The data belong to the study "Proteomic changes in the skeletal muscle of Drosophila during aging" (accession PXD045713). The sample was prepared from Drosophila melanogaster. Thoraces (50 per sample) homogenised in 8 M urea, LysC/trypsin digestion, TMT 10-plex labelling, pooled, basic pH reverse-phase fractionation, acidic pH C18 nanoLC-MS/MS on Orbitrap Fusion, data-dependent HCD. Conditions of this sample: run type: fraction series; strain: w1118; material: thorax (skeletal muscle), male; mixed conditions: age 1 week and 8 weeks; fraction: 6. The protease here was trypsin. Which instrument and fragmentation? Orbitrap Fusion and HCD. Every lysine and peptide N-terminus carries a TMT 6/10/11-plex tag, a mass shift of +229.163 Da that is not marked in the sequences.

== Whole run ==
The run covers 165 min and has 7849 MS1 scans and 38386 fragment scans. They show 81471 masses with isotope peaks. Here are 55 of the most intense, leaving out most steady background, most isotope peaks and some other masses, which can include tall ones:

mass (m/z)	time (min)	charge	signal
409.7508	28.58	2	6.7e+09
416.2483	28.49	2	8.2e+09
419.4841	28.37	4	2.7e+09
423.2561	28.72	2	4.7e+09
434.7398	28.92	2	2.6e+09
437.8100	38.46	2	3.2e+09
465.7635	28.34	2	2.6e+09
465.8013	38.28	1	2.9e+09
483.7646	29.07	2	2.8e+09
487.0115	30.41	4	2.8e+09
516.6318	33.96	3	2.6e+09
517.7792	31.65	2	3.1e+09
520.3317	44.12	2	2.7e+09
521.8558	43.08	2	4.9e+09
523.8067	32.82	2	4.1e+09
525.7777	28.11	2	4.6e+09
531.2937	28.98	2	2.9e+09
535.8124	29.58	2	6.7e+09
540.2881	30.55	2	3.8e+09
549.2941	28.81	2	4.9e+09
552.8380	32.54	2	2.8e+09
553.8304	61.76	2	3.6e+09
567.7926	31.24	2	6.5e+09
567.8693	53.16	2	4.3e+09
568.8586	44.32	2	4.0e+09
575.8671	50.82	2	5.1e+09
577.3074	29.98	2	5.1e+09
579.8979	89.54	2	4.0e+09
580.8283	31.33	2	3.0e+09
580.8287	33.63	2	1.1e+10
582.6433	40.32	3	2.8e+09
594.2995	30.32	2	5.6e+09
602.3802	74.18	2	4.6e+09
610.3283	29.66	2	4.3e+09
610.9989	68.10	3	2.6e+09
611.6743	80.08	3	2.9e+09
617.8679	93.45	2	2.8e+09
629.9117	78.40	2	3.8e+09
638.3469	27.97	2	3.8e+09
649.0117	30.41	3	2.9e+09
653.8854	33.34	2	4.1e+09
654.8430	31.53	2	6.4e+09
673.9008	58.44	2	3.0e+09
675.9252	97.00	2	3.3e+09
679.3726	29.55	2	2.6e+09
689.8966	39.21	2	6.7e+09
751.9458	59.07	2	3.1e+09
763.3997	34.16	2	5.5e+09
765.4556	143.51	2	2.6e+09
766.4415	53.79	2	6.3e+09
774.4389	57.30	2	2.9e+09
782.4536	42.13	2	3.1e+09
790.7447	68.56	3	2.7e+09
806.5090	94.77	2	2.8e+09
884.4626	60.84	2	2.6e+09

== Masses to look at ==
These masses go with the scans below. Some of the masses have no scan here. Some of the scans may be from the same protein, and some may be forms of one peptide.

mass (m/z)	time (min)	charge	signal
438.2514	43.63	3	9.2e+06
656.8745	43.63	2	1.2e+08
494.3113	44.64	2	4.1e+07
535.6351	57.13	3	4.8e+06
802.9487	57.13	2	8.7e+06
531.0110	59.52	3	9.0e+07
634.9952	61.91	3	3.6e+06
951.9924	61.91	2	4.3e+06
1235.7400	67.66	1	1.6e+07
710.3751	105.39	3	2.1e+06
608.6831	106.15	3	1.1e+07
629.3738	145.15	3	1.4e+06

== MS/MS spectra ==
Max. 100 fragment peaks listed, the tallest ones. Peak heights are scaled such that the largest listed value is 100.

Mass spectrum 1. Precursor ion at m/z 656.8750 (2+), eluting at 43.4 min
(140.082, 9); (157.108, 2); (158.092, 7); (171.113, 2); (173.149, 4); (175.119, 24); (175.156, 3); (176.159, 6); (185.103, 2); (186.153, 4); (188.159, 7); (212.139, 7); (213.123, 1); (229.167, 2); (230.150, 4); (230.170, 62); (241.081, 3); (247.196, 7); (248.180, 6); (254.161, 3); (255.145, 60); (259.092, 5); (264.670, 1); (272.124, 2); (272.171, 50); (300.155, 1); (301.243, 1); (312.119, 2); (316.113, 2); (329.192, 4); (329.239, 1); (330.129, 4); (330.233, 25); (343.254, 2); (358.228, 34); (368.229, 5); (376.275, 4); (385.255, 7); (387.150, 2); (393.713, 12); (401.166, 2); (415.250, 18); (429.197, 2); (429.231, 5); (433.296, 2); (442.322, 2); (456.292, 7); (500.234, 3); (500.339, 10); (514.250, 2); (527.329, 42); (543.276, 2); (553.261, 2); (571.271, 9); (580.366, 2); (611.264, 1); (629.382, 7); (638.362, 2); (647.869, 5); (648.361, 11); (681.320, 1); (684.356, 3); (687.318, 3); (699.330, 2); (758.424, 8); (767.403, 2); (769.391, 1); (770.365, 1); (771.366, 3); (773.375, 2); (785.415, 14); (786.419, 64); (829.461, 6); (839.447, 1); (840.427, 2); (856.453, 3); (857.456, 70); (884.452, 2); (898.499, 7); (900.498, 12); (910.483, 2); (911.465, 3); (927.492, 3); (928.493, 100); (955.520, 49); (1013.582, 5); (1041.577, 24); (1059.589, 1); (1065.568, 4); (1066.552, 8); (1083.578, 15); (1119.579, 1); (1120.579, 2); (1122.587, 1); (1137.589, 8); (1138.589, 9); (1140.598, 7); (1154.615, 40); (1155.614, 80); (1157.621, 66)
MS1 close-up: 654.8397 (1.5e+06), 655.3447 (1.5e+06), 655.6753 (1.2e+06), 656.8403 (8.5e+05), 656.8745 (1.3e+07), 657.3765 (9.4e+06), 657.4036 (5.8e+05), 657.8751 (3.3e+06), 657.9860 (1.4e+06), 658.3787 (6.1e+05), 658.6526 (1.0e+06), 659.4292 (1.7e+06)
Likeliest peptide: QGLEEAAIPR, very strong, 99%
Source protein: Short-chain dehydrogenase/reductase 3 (Ldsdh1, Q8SWZ9)
Peak labels: y_1 (175.12); y_2 (272.17); y_3 (385.26); y_4 (456.29); y_5 (527.33); y_7 (785.42); y_8 (898.50); y_9 (955.52); b_1 (358.23); b_2 (415.25); b_5 (786.42); b_6 (857.46); b_7 (928.49); b_8 (1041.58); y_1-H2O (157.11); y_1-NH3 (158.09); y_2-H2O (254.16); y_2-NH3 (255.15); y_3-NH3 (368.23); y_6-H2O (638.36); y_7-H2O (767.40); b_5-NH3 (769.39); b_6-H2O (839.45); b_6-NH3 (840.43); b_7-H2O (910.48); b_7-NH3 (911.47); a_1 (330.23); a_3 (500.34); a_5 (758.42); a_6 (829.46); a_7 (900.50); a_8 (1013.58); precursor-H2O^2 (647.87); precursor-NH3^2 (648.36); int. GL (171.11); int. EE-H2O (241.08); int. EE (259.09); int. EAA (272.12); int. GLE (300.16); int. EEA-H2O (312.12); int. EEA (330.13); int. EEAA (401.17); int. GLEE (429.20); tag ion (230.17)

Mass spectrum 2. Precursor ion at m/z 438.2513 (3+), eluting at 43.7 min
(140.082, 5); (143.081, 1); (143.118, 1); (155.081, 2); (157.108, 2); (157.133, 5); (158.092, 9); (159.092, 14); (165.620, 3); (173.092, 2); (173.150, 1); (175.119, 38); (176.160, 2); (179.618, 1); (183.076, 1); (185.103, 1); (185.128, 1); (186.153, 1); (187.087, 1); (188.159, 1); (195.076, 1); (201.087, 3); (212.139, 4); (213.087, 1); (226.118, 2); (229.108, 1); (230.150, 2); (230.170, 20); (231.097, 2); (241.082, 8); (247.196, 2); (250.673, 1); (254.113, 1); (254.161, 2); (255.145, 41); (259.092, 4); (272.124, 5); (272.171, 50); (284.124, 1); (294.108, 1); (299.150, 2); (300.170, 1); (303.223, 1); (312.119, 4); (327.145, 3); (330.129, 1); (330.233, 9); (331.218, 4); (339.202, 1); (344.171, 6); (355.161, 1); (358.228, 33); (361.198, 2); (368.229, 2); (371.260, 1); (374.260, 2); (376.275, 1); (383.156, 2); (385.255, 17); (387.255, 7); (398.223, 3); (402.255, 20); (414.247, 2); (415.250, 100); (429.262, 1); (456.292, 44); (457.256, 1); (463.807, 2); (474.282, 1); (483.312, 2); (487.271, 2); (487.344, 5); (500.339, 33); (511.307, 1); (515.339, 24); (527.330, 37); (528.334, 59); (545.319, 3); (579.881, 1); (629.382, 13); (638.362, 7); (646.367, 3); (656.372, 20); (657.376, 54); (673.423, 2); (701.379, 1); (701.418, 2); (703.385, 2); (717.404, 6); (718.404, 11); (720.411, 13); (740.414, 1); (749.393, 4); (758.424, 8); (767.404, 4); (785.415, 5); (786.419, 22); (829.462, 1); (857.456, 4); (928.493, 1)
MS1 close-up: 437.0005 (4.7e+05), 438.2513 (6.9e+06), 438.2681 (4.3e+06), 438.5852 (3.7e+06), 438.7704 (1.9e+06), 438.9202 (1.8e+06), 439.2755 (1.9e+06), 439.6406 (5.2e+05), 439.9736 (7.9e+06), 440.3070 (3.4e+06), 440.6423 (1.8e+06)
The same neutral mass as scan 1, at another charge and at about the same time. The peaks in common include that scan's b_6, b_7, y_1, y_2, y_3, y_4, y_5 and y_7.
Likeliest peptide: QGLEEAAIPR, very strong, 99%
Source protein: Short-chain dehydrogenase/reductase 3 (Ldsdh1, Q8SWZ9)
Peak labels: y_1 (175.12); y_2 (272.17); y_3 (385.26); y_4 (456.29); y_5 (527.33); y_6 (656.37); y_7 (785.42); y_8^3 (300.17); b_1 (358.23); b_2 (415.25); b_3 (528.33); b_4 (657.38); b_5 (786.42); b_6 (857.46); b_7 (928.49); y_1-H2O (157.11); y_1-NH3 (158.09); y_2-H2O (254.16); y_2-NH3 (255.15); y_3-NH3 (368.23); y_6-H2O (638.36); y_7-H2O (767.40); b_2-NH3 (398.22); b_3-NH3 (511.31); a_1 (330.23); a_2 (387.26); a_3 (500.34); a_4 (629.38); a_5 (758.42); a_6 (829.46); int. AA (143.08); int. AI-CO (157.13); int. EA-CO (173.09); int. EA-H2O (183.08); int. AI (185.13); int. EA (201.09); int. EE-CO (231.10); int. EE-H2O (241.08); int. EAA-H2O (254.11); int. EE (259.09); int. EAA (272.12); int. EEA-H2O (312.12); int. EEA (330.13); tag ion (230.17)

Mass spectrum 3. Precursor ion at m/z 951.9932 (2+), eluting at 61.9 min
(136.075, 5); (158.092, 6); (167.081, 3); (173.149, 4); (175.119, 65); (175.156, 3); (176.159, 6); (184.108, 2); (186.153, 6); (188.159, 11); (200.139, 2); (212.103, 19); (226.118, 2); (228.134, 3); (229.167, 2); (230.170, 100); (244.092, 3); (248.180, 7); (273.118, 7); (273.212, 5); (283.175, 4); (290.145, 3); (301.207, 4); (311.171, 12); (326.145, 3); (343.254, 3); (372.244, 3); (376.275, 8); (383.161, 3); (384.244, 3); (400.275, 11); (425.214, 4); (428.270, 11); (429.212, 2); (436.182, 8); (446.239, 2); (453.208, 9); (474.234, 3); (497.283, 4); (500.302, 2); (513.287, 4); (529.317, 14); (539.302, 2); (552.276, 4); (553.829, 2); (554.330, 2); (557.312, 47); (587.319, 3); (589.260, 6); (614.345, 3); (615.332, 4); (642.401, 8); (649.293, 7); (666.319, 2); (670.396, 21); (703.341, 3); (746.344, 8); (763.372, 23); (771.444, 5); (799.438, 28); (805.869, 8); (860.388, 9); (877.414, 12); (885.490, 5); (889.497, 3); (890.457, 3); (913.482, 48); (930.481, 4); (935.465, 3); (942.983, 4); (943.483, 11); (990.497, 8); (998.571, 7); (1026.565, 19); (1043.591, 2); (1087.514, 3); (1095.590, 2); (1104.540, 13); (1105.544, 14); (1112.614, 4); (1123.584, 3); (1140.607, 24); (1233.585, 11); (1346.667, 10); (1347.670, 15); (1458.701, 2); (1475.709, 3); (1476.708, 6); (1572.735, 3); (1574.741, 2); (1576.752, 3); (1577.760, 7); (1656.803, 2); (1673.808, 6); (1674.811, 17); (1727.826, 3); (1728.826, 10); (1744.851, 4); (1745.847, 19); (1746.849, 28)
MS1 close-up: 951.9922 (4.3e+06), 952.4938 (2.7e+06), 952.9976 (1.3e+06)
Likeliest peptide: PTEIENINPNVYDR, very strong, 99%
Source protein: MIP18 family protein galla-2 (galla-2, Q9VTC4)
Peak labels: y_1 (175.12); y_2 (290.15); y_3 (453.21); y_4 (552.28); y_5 (666.32); y_6 (763.37); y_7 (877.41); y_8 (990.50); y_9 (1104.54); y_10 (1233.59); y_11 (1346.67); y_12 (1475.71); y_13 (1576.75); b_2 (428.27); b_3 (557.31); b_4 (670.40); b_5 (799.44); b_6 (913.48); b_7 (1026.57); b_8 (1140.61); y_1-NH3 (158.09); y_2-NH3 (273.12); y_3-NH3 (436.18); y_5-NH3 (649.29); y_6-NH3 (746.34); y_7-NH3 (860.39); y_9-NH3 (1087.51); b_3-H2O (539.30); b_8-NH3 (1123.58); a_2 (400.28); a_3 (529.32); a_4 (642.40); a_5 (771.44); a_6 (885.49); a_7 (998.57); a_8 (1112.61); precursor-H2O^2 (942.98); precursor-NH3^2 (943.48); int. NP-CO (184.11); int. NI-CO (200.14); int. NP (212.10); int. NI (228.13); int. EN (244.09); int. PNV (311.17); int. NPN (326.15); int. NPNV (425.21); int. PNVY (474.23); int. PNVYD (589.26); imm(Y) (136.08); tag ion (230.17); y_9+i (1105.54); y_11+i (1347.67)

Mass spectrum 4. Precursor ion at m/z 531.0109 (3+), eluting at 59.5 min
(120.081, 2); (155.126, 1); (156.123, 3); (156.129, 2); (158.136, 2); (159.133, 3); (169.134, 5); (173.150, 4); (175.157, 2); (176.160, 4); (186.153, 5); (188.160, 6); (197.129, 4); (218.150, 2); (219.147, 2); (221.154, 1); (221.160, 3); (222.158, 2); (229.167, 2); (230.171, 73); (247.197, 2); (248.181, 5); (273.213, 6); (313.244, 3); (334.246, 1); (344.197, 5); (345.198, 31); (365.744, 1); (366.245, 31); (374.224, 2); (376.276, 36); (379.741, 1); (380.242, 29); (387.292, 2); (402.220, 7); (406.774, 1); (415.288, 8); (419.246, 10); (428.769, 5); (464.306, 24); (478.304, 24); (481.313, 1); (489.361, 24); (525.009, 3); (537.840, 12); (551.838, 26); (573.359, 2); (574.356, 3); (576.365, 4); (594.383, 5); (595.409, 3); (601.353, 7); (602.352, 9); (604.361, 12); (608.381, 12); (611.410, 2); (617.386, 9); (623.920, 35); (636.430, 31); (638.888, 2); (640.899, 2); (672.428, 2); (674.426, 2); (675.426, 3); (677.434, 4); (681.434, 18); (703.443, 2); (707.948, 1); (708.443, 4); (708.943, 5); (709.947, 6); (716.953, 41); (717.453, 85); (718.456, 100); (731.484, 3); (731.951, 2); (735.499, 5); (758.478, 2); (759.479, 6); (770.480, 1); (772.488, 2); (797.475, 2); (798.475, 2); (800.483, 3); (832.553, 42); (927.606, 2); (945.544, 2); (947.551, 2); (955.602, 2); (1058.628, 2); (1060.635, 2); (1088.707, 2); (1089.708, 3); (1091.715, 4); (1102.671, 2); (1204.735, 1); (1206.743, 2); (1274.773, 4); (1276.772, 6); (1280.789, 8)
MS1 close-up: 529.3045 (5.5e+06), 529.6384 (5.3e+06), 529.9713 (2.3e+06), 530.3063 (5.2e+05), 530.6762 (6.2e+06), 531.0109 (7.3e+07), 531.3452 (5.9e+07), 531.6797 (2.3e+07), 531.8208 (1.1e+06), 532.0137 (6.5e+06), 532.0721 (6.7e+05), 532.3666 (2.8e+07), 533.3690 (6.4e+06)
Likeliest peptide: DGKPVFLK, very strong, 99%
Source protein: Cytochrome c oxidase subunit 7A, mitochondrial (COX7A, Q9VHS2)
Peak labels: y_1 (376.28); y_2 (489.36); y_3 (636.43); y_4 (735.50); y_5 (832.55); y_6^2 (595.41); y_7^2 (623.92); b_1 (345.20); b_2 (402.22); b_3 (759.48); b_3^2 (380.24); b_4^2 (428.77); b_5 (955.60); b_5^2 (478.30); b_6 (1102.67); b_6^2 (551.84); b_7^2 (608.38); a_2 (374.22); a_3 (731.48); a_5 (927.61); precursor-H2O^3 (525.01); int. PV-CO (169.13); int. PV (197.13); int. PVF (344.20); int. GK-CO (387.29); int. GK (415.29); int. GKPV (611.41); imm(F) (120.08); tag ion (230.17)

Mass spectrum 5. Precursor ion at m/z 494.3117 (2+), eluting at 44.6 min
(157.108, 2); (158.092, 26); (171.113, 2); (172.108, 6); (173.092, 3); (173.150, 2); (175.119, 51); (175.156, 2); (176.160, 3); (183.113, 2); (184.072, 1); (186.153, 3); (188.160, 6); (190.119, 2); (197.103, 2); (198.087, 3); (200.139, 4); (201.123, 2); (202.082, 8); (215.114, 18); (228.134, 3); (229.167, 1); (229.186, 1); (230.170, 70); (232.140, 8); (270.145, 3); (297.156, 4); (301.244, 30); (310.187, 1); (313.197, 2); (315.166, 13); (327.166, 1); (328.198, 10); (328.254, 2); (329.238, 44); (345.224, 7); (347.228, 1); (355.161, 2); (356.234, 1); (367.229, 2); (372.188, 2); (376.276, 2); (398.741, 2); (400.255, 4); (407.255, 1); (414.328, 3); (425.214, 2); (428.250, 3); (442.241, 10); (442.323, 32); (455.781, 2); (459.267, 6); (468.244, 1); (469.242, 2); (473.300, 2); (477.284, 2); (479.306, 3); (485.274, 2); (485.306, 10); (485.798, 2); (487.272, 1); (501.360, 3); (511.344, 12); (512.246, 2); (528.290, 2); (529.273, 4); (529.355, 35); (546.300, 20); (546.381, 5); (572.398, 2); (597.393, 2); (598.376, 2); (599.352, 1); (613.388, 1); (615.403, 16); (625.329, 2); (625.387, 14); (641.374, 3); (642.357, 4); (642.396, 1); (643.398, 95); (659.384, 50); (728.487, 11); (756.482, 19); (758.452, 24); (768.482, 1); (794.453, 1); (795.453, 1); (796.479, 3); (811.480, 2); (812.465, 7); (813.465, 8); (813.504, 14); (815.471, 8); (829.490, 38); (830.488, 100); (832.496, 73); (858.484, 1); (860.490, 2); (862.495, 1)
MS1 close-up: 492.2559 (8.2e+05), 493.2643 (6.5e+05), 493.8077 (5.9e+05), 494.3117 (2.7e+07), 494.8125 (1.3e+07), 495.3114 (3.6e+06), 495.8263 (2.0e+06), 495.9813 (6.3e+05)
Likeliest peptide: VLSNAVR, strong, 90%
Source protein: Kinesin-like protein costa (cos, O16844)
Peak labels: y_1 (175.12); y_3 (345.22); y_4 (459.27); y_5 (546.30); y_6 (659.38); b_1 (329.24); b_2 (442.32); b_3 (529.36); b_4 (643.40); b_6 (813.50); y_1-H2O (157.11); y_1-NH3 (158.09); y_3-NH3 (328.20); y_4-NH3 (442.24); y_5-H2O (528.29); y_5-NH3 (529.27); y_6-H2O (641.37); y_6-NH3 (642.36); b_3-H2O (511.34); b_4-H2O (625.39); b_6-NH3 (796.48); a_1 (301.24); a_2 (414.33); a_3 (501.36); a_4 (615.40); precursor-H2O^2 (485.31); precursor-NH3^2 (485.80); int. AV (171.11); int. LS-H2O (183.11); int. SN-H2O (184.07); int. LS (201.12); int. SN (202.08); int. LSN-H2O (297.16); int. LSN (315.17); int. SNAV (372.19); tag ion (230.17)

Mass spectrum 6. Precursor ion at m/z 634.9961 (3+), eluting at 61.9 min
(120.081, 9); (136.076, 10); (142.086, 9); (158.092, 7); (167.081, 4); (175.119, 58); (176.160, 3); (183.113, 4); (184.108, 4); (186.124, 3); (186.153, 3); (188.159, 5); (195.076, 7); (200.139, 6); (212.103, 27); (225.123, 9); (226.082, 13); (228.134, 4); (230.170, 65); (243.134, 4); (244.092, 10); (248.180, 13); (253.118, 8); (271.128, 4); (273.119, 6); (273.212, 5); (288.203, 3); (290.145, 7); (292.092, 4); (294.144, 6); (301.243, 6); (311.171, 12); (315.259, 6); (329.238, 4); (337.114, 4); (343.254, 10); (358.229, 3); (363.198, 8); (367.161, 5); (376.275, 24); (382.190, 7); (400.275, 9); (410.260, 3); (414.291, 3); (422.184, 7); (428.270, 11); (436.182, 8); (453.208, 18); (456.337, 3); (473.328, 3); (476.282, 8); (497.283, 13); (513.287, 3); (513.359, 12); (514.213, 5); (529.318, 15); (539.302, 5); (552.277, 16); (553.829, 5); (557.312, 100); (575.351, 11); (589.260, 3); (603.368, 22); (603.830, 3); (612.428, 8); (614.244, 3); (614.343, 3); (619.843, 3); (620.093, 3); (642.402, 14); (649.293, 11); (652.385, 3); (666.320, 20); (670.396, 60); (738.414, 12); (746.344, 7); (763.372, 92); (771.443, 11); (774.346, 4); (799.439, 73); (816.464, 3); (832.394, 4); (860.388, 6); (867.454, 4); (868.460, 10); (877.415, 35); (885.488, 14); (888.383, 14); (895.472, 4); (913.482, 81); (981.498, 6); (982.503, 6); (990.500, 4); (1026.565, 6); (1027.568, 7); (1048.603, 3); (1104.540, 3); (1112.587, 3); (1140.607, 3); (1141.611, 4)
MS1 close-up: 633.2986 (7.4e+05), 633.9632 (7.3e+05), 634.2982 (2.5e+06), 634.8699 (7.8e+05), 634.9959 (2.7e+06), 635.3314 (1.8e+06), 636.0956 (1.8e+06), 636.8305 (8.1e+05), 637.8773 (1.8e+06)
The same neutral mass as scan 3, at another charge and at about the same time. Shared peaks include that scan's y_2, y_3, y_4, y_5, y_6, y_7, y_8 and y_9.
Likeliest peptide: PTEIENINPNVYDR, very strong, 99%
Source protein: MIP18 family protein galla-2 (galla-2, Q9VTC4)
Peak labels: y_1 (175.12); y_2 (290.15); y_3 (453.21); y_4 (552.28); y_5 (666.32); y_6 (763.37); y_6^2 (382.19); y_7 (877.42); y_8 (990.50); y_9 (1104.54); b_2 (428.27); b_3 (557.31); b_4 (670.40); b_5 (799.44); b_6 (913.48); b_7 (1026.57); b_8 (1140.61); y_1-NH3 (158.09); y_2-NH3 (273.12); y_3-NH3 (436.18); y_5-NH3 (649.29); y_6-NH3 (746.34); y_7-NH3 (860.39); b_2-H2O (410.26); b_3-H2O (539.30); b_4-H2O (652.39); b_6-H2O (895.47); a_2 (400.28); a_3 (529.32); a_4 (642.40); a_5 (771.44); a_6 (885.49); int. NP-CO (184.11); int. NI-CO (200.14); int. NP (212.10); int. EI-H2O (225.12); int. EN-H2O (226.08); int. NI (228.13); int. EI (243.13); int. EN (244.09); int. PNV (311.17); int. PNVYD (589.26); imm(Y) (136.08); tag ion (230.17); b_7+i (1027.57); b_8+i (1141.61)

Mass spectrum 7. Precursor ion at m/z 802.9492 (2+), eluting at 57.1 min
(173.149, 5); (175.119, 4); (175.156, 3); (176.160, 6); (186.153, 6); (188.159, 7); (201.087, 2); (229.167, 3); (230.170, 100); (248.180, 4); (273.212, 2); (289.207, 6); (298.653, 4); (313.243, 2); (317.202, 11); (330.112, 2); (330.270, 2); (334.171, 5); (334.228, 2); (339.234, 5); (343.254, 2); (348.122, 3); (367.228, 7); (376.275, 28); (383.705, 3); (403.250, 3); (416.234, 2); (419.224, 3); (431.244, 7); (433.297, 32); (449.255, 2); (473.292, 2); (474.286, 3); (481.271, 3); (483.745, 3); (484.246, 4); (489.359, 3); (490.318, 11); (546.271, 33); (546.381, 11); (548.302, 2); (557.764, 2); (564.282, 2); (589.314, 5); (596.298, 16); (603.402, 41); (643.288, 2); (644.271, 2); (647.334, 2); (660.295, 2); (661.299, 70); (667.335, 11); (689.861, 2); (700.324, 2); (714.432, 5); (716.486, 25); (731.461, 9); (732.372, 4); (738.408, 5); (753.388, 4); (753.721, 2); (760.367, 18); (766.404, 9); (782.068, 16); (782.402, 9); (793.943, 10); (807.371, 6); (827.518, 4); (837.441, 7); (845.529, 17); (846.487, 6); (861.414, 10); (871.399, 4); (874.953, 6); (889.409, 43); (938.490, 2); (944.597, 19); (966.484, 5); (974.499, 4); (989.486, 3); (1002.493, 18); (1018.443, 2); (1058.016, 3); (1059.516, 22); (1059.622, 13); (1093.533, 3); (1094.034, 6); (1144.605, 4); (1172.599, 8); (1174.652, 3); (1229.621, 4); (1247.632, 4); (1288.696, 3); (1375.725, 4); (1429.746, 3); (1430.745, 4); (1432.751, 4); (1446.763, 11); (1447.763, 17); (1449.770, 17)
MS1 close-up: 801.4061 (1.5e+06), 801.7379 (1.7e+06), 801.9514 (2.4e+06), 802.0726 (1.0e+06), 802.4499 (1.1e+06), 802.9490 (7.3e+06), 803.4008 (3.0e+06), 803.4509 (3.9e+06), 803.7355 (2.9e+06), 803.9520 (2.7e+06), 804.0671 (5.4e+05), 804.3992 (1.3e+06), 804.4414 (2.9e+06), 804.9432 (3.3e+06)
Likeliest peptide: SNDDVELGLGK, very strong, 99%
Source protein: Neurotactin (Nrt, P23654)
Peak labels: y_1 (376.28); y_2 (433.30); y_3 (546.38); y_4 (603.40); y_5 (716.49); y_6 (845.53); y_7 (944.60); y_8 (1059.62); y_9 (1174.65); y_10 (1288.70); b_1 (317.20); b_2 (431.24); b_3 (546.27); b_4 (661.30); b_5 (760.37); b_6 (889.41); b_7 (1002.49); b_8 (1059.52); b_9 (1172.60); b_10 (1229.62); y_6-H2O (827.52); b_4-H2O (643.29); b_4-NH3 (644.27); b_6-H2O (871.40); a_1 (289.21); a_2 (403.25); a_5 (732.37); a_6 (861.41); a_7 (974.50); a_9 (1144.61); precursor-H2O^2 (793.94); tag ion (230.17)

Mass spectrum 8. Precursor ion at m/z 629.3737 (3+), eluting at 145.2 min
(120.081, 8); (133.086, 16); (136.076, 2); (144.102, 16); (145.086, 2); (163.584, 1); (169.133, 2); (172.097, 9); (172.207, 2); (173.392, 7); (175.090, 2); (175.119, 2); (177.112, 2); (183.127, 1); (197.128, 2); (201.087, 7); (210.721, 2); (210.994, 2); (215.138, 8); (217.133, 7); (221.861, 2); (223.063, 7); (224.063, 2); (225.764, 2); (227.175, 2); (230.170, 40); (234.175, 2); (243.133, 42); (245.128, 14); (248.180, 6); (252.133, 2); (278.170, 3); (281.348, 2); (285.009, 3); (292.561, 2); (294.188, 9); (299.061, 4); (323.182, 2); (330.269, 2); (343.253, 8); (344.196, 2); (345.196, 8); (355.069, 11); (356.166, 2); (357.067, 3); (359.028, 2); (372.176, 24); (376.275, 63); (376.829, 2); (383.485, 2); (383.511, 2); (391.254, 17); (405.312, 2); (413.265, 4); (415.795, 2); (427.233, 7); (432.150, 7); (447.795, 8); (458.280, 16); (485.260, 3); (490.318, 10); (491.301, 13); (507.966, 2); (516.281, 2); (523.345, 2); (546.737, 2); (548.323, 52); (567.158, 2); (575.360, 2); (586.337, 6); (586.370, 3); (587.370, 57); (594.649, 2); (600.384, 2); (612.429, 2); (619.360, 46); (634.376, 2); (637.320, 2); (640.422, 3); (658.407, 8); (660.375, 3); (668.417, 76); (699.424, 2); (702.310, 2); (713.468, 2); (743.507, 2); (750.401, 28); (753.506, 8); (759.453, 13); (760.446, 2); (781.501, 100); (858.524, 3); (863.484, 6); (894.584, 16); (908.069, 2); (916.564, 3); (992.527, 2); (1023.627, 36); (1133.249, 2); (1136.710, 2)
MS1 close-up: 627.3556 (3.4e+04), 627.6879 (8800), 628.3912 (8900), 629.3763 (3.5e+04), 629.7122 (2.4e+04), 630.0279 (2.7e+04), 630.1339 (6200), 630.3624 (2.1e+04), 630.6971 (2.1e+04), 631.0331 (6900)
Likeliest peptide: DLPLLLEIMAGDK, very strong, 99%
Source protein: AT07710p (Dmel\CG7910, Q9VHW0)
Peak labels: y_1 (376.28); y_2 (491.30); y_3 (548.32); y_4 (619.36); y_5 (750.40); y_6 (863.48); y_7 (992.53); b_1 (345.20); b_2 (458.28); b_4 (668.42); b_5 (781.50); b_6 (894.58); b_7 (1023.63); b_8 (1136.71); a_4 (640.42); a_5 (753.51); int. LE-CO (215.14); int. LL (227.18); int. LE (243.13); tag ion (230.17)

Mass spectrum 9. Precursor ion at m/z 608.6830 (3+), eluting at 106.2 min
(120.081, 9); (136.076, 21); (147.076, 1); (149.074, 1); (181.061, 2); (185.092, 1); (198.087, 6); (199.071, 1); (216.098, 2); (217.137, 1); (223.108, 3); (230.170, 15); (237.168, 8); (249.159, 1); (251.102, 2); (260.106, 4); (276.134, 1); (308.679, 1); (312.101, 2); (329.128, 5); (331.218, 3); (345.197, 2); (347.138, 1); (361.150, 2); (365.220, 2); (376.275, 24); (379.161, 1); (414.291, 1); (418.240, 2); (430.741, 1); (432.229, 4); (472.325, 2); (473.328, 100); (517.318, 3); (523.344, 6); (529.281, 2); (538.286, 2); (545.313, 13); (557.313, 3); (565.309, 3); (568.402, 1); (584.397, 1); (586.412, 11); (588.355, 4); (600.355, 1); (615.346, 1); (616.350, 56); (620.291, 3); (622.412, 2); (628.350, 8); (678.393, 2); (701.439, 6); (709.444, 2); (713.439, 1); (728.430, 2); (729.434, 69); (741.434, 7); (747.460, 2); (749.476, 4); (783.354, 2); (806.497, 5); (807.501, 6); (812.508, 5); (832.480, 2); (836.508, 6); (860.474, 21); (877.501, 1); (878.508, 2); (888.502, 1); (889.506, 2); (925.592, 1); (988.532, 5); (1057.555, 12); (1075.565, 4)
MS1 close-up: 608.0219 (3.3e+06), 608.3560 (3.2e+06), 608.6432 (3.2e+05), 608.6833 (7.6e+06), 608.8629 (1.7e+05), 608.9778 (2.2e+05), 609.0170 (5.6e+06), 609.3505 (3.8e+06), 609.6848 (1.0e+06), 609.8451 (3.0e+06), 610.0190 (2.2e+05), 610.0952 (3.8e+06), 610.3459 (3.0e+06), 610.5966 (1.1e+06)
Likeliest peptide: DSLALMQSYLPK, very strong, 99%
Source protein: 26S proteasome non-ATPase regulatory subunit 1 (Rpn2, Q9V3P6)
Peak labels: y_1 (376.28); y_2 (473.33); y_2^2 (237.17); y_3 (586.41); y_4 (749.48); y_5 (836.51); b_1 (345.20); b_2 (432.23); b_3 (545.31); b_4 (616.35); b_5 (729.43); b_6 (860.47); b_7 (988.53); b_8 (1075.57); y_3-H2O (568.40); b_8-H2O (1057.56); a_3 (517.32); a_4 (588.36); a_5 (701.44); a_6 (832.48); int. QS-H2O (198.09); int. QS (216.10); int. SY-CO (223.11); int. SY (251.10); int. MQ (260.11); int. MQS-H2O (329.13); int. MQS (347.14); int. QSY-H2O (361.15); int. QSY (379.16); imm(Y) (136.08); tag ion (230.17)

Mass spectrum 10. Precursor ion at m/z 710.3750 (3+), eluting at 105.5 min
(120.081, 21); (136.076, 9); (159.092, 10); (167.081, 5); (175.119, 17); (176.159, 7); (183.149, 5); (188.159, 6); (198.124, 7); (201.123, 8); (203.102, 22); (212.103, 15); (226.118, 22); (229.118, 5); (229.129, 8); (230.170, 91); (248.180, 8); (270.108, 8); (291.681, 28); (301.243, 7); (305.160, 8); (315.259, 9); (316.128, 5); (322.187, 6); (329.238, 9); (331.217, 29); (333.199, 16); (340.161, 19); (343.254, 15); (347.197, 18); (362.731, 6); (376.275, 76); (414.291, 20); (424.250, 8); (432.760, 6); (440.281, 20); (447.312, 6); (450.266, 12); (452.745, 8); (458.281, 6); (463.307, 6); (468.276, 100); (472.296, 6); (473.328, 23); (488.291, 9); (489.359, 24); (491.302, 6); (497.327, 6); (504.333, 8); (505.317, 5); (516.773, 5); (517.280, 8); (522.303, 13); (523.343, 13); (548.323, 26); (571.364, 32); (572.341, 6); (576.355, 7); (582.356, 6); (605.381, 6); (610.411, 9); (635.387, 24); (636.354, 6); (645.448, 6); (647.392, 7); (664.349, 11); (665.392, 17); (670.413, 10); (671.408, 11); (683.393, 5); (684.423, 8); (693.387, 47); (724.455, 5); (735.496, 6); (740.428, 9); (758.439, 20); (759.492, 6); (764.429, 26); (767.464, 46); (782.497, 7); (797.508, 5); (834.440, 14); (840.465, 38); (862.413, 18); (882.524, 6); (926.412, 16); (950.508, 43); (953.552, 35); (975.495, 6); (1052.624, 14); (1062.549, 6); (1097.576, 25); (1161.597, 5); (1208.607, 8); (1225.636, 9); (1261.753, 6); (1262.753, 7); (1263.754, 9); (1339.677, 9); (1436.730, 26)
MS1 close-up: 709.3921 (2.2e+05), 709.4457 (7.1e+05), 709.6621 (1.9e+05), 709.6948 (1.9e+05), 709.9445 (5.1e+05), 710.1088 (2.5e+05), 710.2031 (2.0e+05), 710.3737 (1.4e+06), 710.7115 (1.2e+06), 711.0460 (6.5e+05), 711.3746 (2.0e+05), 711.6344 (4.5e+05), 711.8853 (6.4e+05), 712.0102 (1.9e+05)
Likeliest peptide: THPQPNQFWELSIFR, very strong, 99%
Source protein: N-acetylgalactosaminyltransferase 4 (Pgant4, Q8IA42)
Peak labels: y_1 (175.12); y_2 (322.19); y_4 (522.30); y_5 (635.39); y_6 (764.43); y_7 (950.51); y_8 (1097.58); y_9 (1225.64); y_10 (1339.68); y_11 (1436.73); b_1 (331.22); b_2 (468.28); b_4 (693.39); b_4^2 (347.20); b_6^2 (452.75); b_7^2 (516.77); y_2-NH3 (305.16); y_9-NH3 (1208.61); b_2-H2O (450.27); b_8-H2O (1161.60); a_2 (440.28); a_4 (665.39); int. QPN (340.16); imm(F) (120.08); imm(W) (159.09); tag ion (230.17)

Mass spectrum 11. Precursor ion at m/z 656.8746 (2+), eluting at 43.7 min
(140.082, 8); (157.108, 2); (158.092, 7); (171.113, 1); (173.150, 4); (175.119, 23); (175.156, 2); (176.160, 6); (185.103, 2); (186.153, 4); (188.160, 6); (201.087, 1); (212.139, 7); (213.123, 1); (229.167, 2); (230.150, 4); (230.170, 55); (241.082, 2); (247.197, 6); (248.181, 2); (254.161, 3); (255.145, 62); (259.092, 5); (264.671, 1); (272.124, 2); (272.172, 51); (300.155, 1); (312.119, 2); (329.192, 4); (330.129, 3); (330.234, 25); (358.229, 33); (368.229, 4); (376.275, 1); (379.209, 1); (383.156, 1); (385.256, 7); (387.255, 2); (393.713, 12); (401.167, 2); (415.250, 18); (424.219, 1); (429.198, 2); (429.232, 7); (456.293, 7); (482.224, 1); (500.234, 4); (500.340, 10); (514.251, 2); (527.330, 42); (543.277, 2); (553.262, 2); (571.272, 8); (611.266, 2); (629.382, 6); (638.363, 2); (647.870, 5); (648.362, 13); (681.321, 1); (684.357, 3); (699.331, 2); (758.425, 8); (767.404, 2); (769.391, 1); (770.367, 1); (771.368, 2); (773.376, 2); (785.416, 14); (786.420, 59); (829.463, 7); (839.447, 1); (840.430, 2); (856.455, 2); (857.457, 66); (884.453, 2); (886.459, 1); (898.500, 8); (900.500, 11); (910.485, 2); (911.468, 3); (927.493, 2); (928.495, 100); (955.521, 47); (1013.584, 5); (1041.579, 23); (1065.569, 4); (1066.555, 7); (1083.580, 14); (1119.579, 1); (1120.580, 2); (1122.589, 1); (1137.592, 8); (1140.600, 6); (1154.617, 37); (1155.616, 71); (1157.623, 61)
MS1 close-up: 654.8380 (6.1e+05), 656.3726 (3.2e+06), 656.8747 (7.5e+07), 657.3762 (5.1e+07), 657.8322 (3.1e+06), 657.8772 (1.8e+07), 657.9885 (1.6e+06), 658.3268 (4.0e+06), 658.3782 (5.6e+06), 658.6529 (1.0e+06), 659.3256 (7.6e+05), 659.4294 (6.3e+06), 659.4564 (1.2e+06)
Same precursor as scan 1 and at about the same time. Shared peaks include that scan's y_1, y_2, y_3, y_4, y_5, y_7, y_8 and y_9.
Likeliest peptide: QGLEEAAIPR, very strong, 99%
Source protein: Short-chain dehydrogenase/reductase 3 (Ldsdh1, Q8SWZ9)
Peak labels: y_1 (175.12); y_2 (272.17); y_3 (385.26); y_4 (456.29); y_5 (527.33); y_7 (785.42); y_8 (898.50); y_9 (955.52); b_1 (358.23); b_2 (415.25); b_5 (786.42); b_6 (857.46); b_7 (928.50); b_8 (1041.58); y_1-H2O (157.11); y_1-NH3 (158.09); y_2-H2O (254.16); y_2-NH3 (255.15); y_3-NH3 (368.23); y_6-H2O (638.36); y_7-H2O (767.40); b_5-NH3 (769.39); b_6-H2O (839.45); b_6-NH3 (840.43); b_7-H2O (910.49); b_7-NH3 (911.47); a_1 (330.23); a_2 (387.26); a_3 (500.34); a_5 (758.43); a_6 (829.46); a_7 (900.50); a_8 (1013.58); precursor-H2O^2 (647.87); precursor-NH3^2 (648.36); int. GL (171.11); int. EA (201.09); int. EE-H2O (241.08); int. EE (259.09); int. EAA (272.12); int. GLE (300.16); int. EEA-H2O (312.12); int. EEA (330.13); int. EEAA (401.17); int. GLEE (429.20); tag ion (230.17)

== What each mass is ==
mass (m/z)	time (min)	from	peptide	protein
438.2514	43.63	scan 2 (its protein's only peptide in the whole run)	QGLEEAAIPR	Ldsdh1 (rests on one peptide)
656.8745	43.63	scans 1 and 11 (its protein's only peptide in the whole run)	QGLEEAAIPR	Ldsdh1 (rests on one peptide)
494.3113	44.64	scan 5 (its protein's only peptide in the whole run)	VLSNAVR	cos (rests on one peptide)
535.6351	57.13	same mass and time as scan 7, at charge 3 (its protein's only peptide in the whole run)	SNDDVELGLGK	Nrt (rests on one peptide)
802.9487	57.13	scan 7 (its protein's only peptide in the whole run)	SNDDVELGLGK	Nrt (rests on one peptide)
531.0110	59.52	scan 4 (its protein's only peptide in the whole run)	DGKPVFLK	COX7A (rests on one peptide)
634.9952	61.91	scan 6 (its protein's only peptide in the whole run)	PTEIENINPNVYDR	galla-2 (rests on one peptide)
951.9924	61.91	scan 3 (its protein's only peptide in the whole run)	PTEIENINPNVYDR	galla-2 (rests on one peptide)
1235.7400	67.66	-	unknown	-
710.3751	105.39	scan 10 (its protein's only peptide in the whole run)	THPQPNQFWELSIFR	Pgant4 (rests on one peptide)
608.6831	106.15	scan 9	DSLALMQSYLPK	Rpn2
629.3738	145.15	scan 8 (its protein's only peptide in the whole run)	DLPLLLEIMAGDK	AT07710p (Q9VHW0) (rests on one peptide)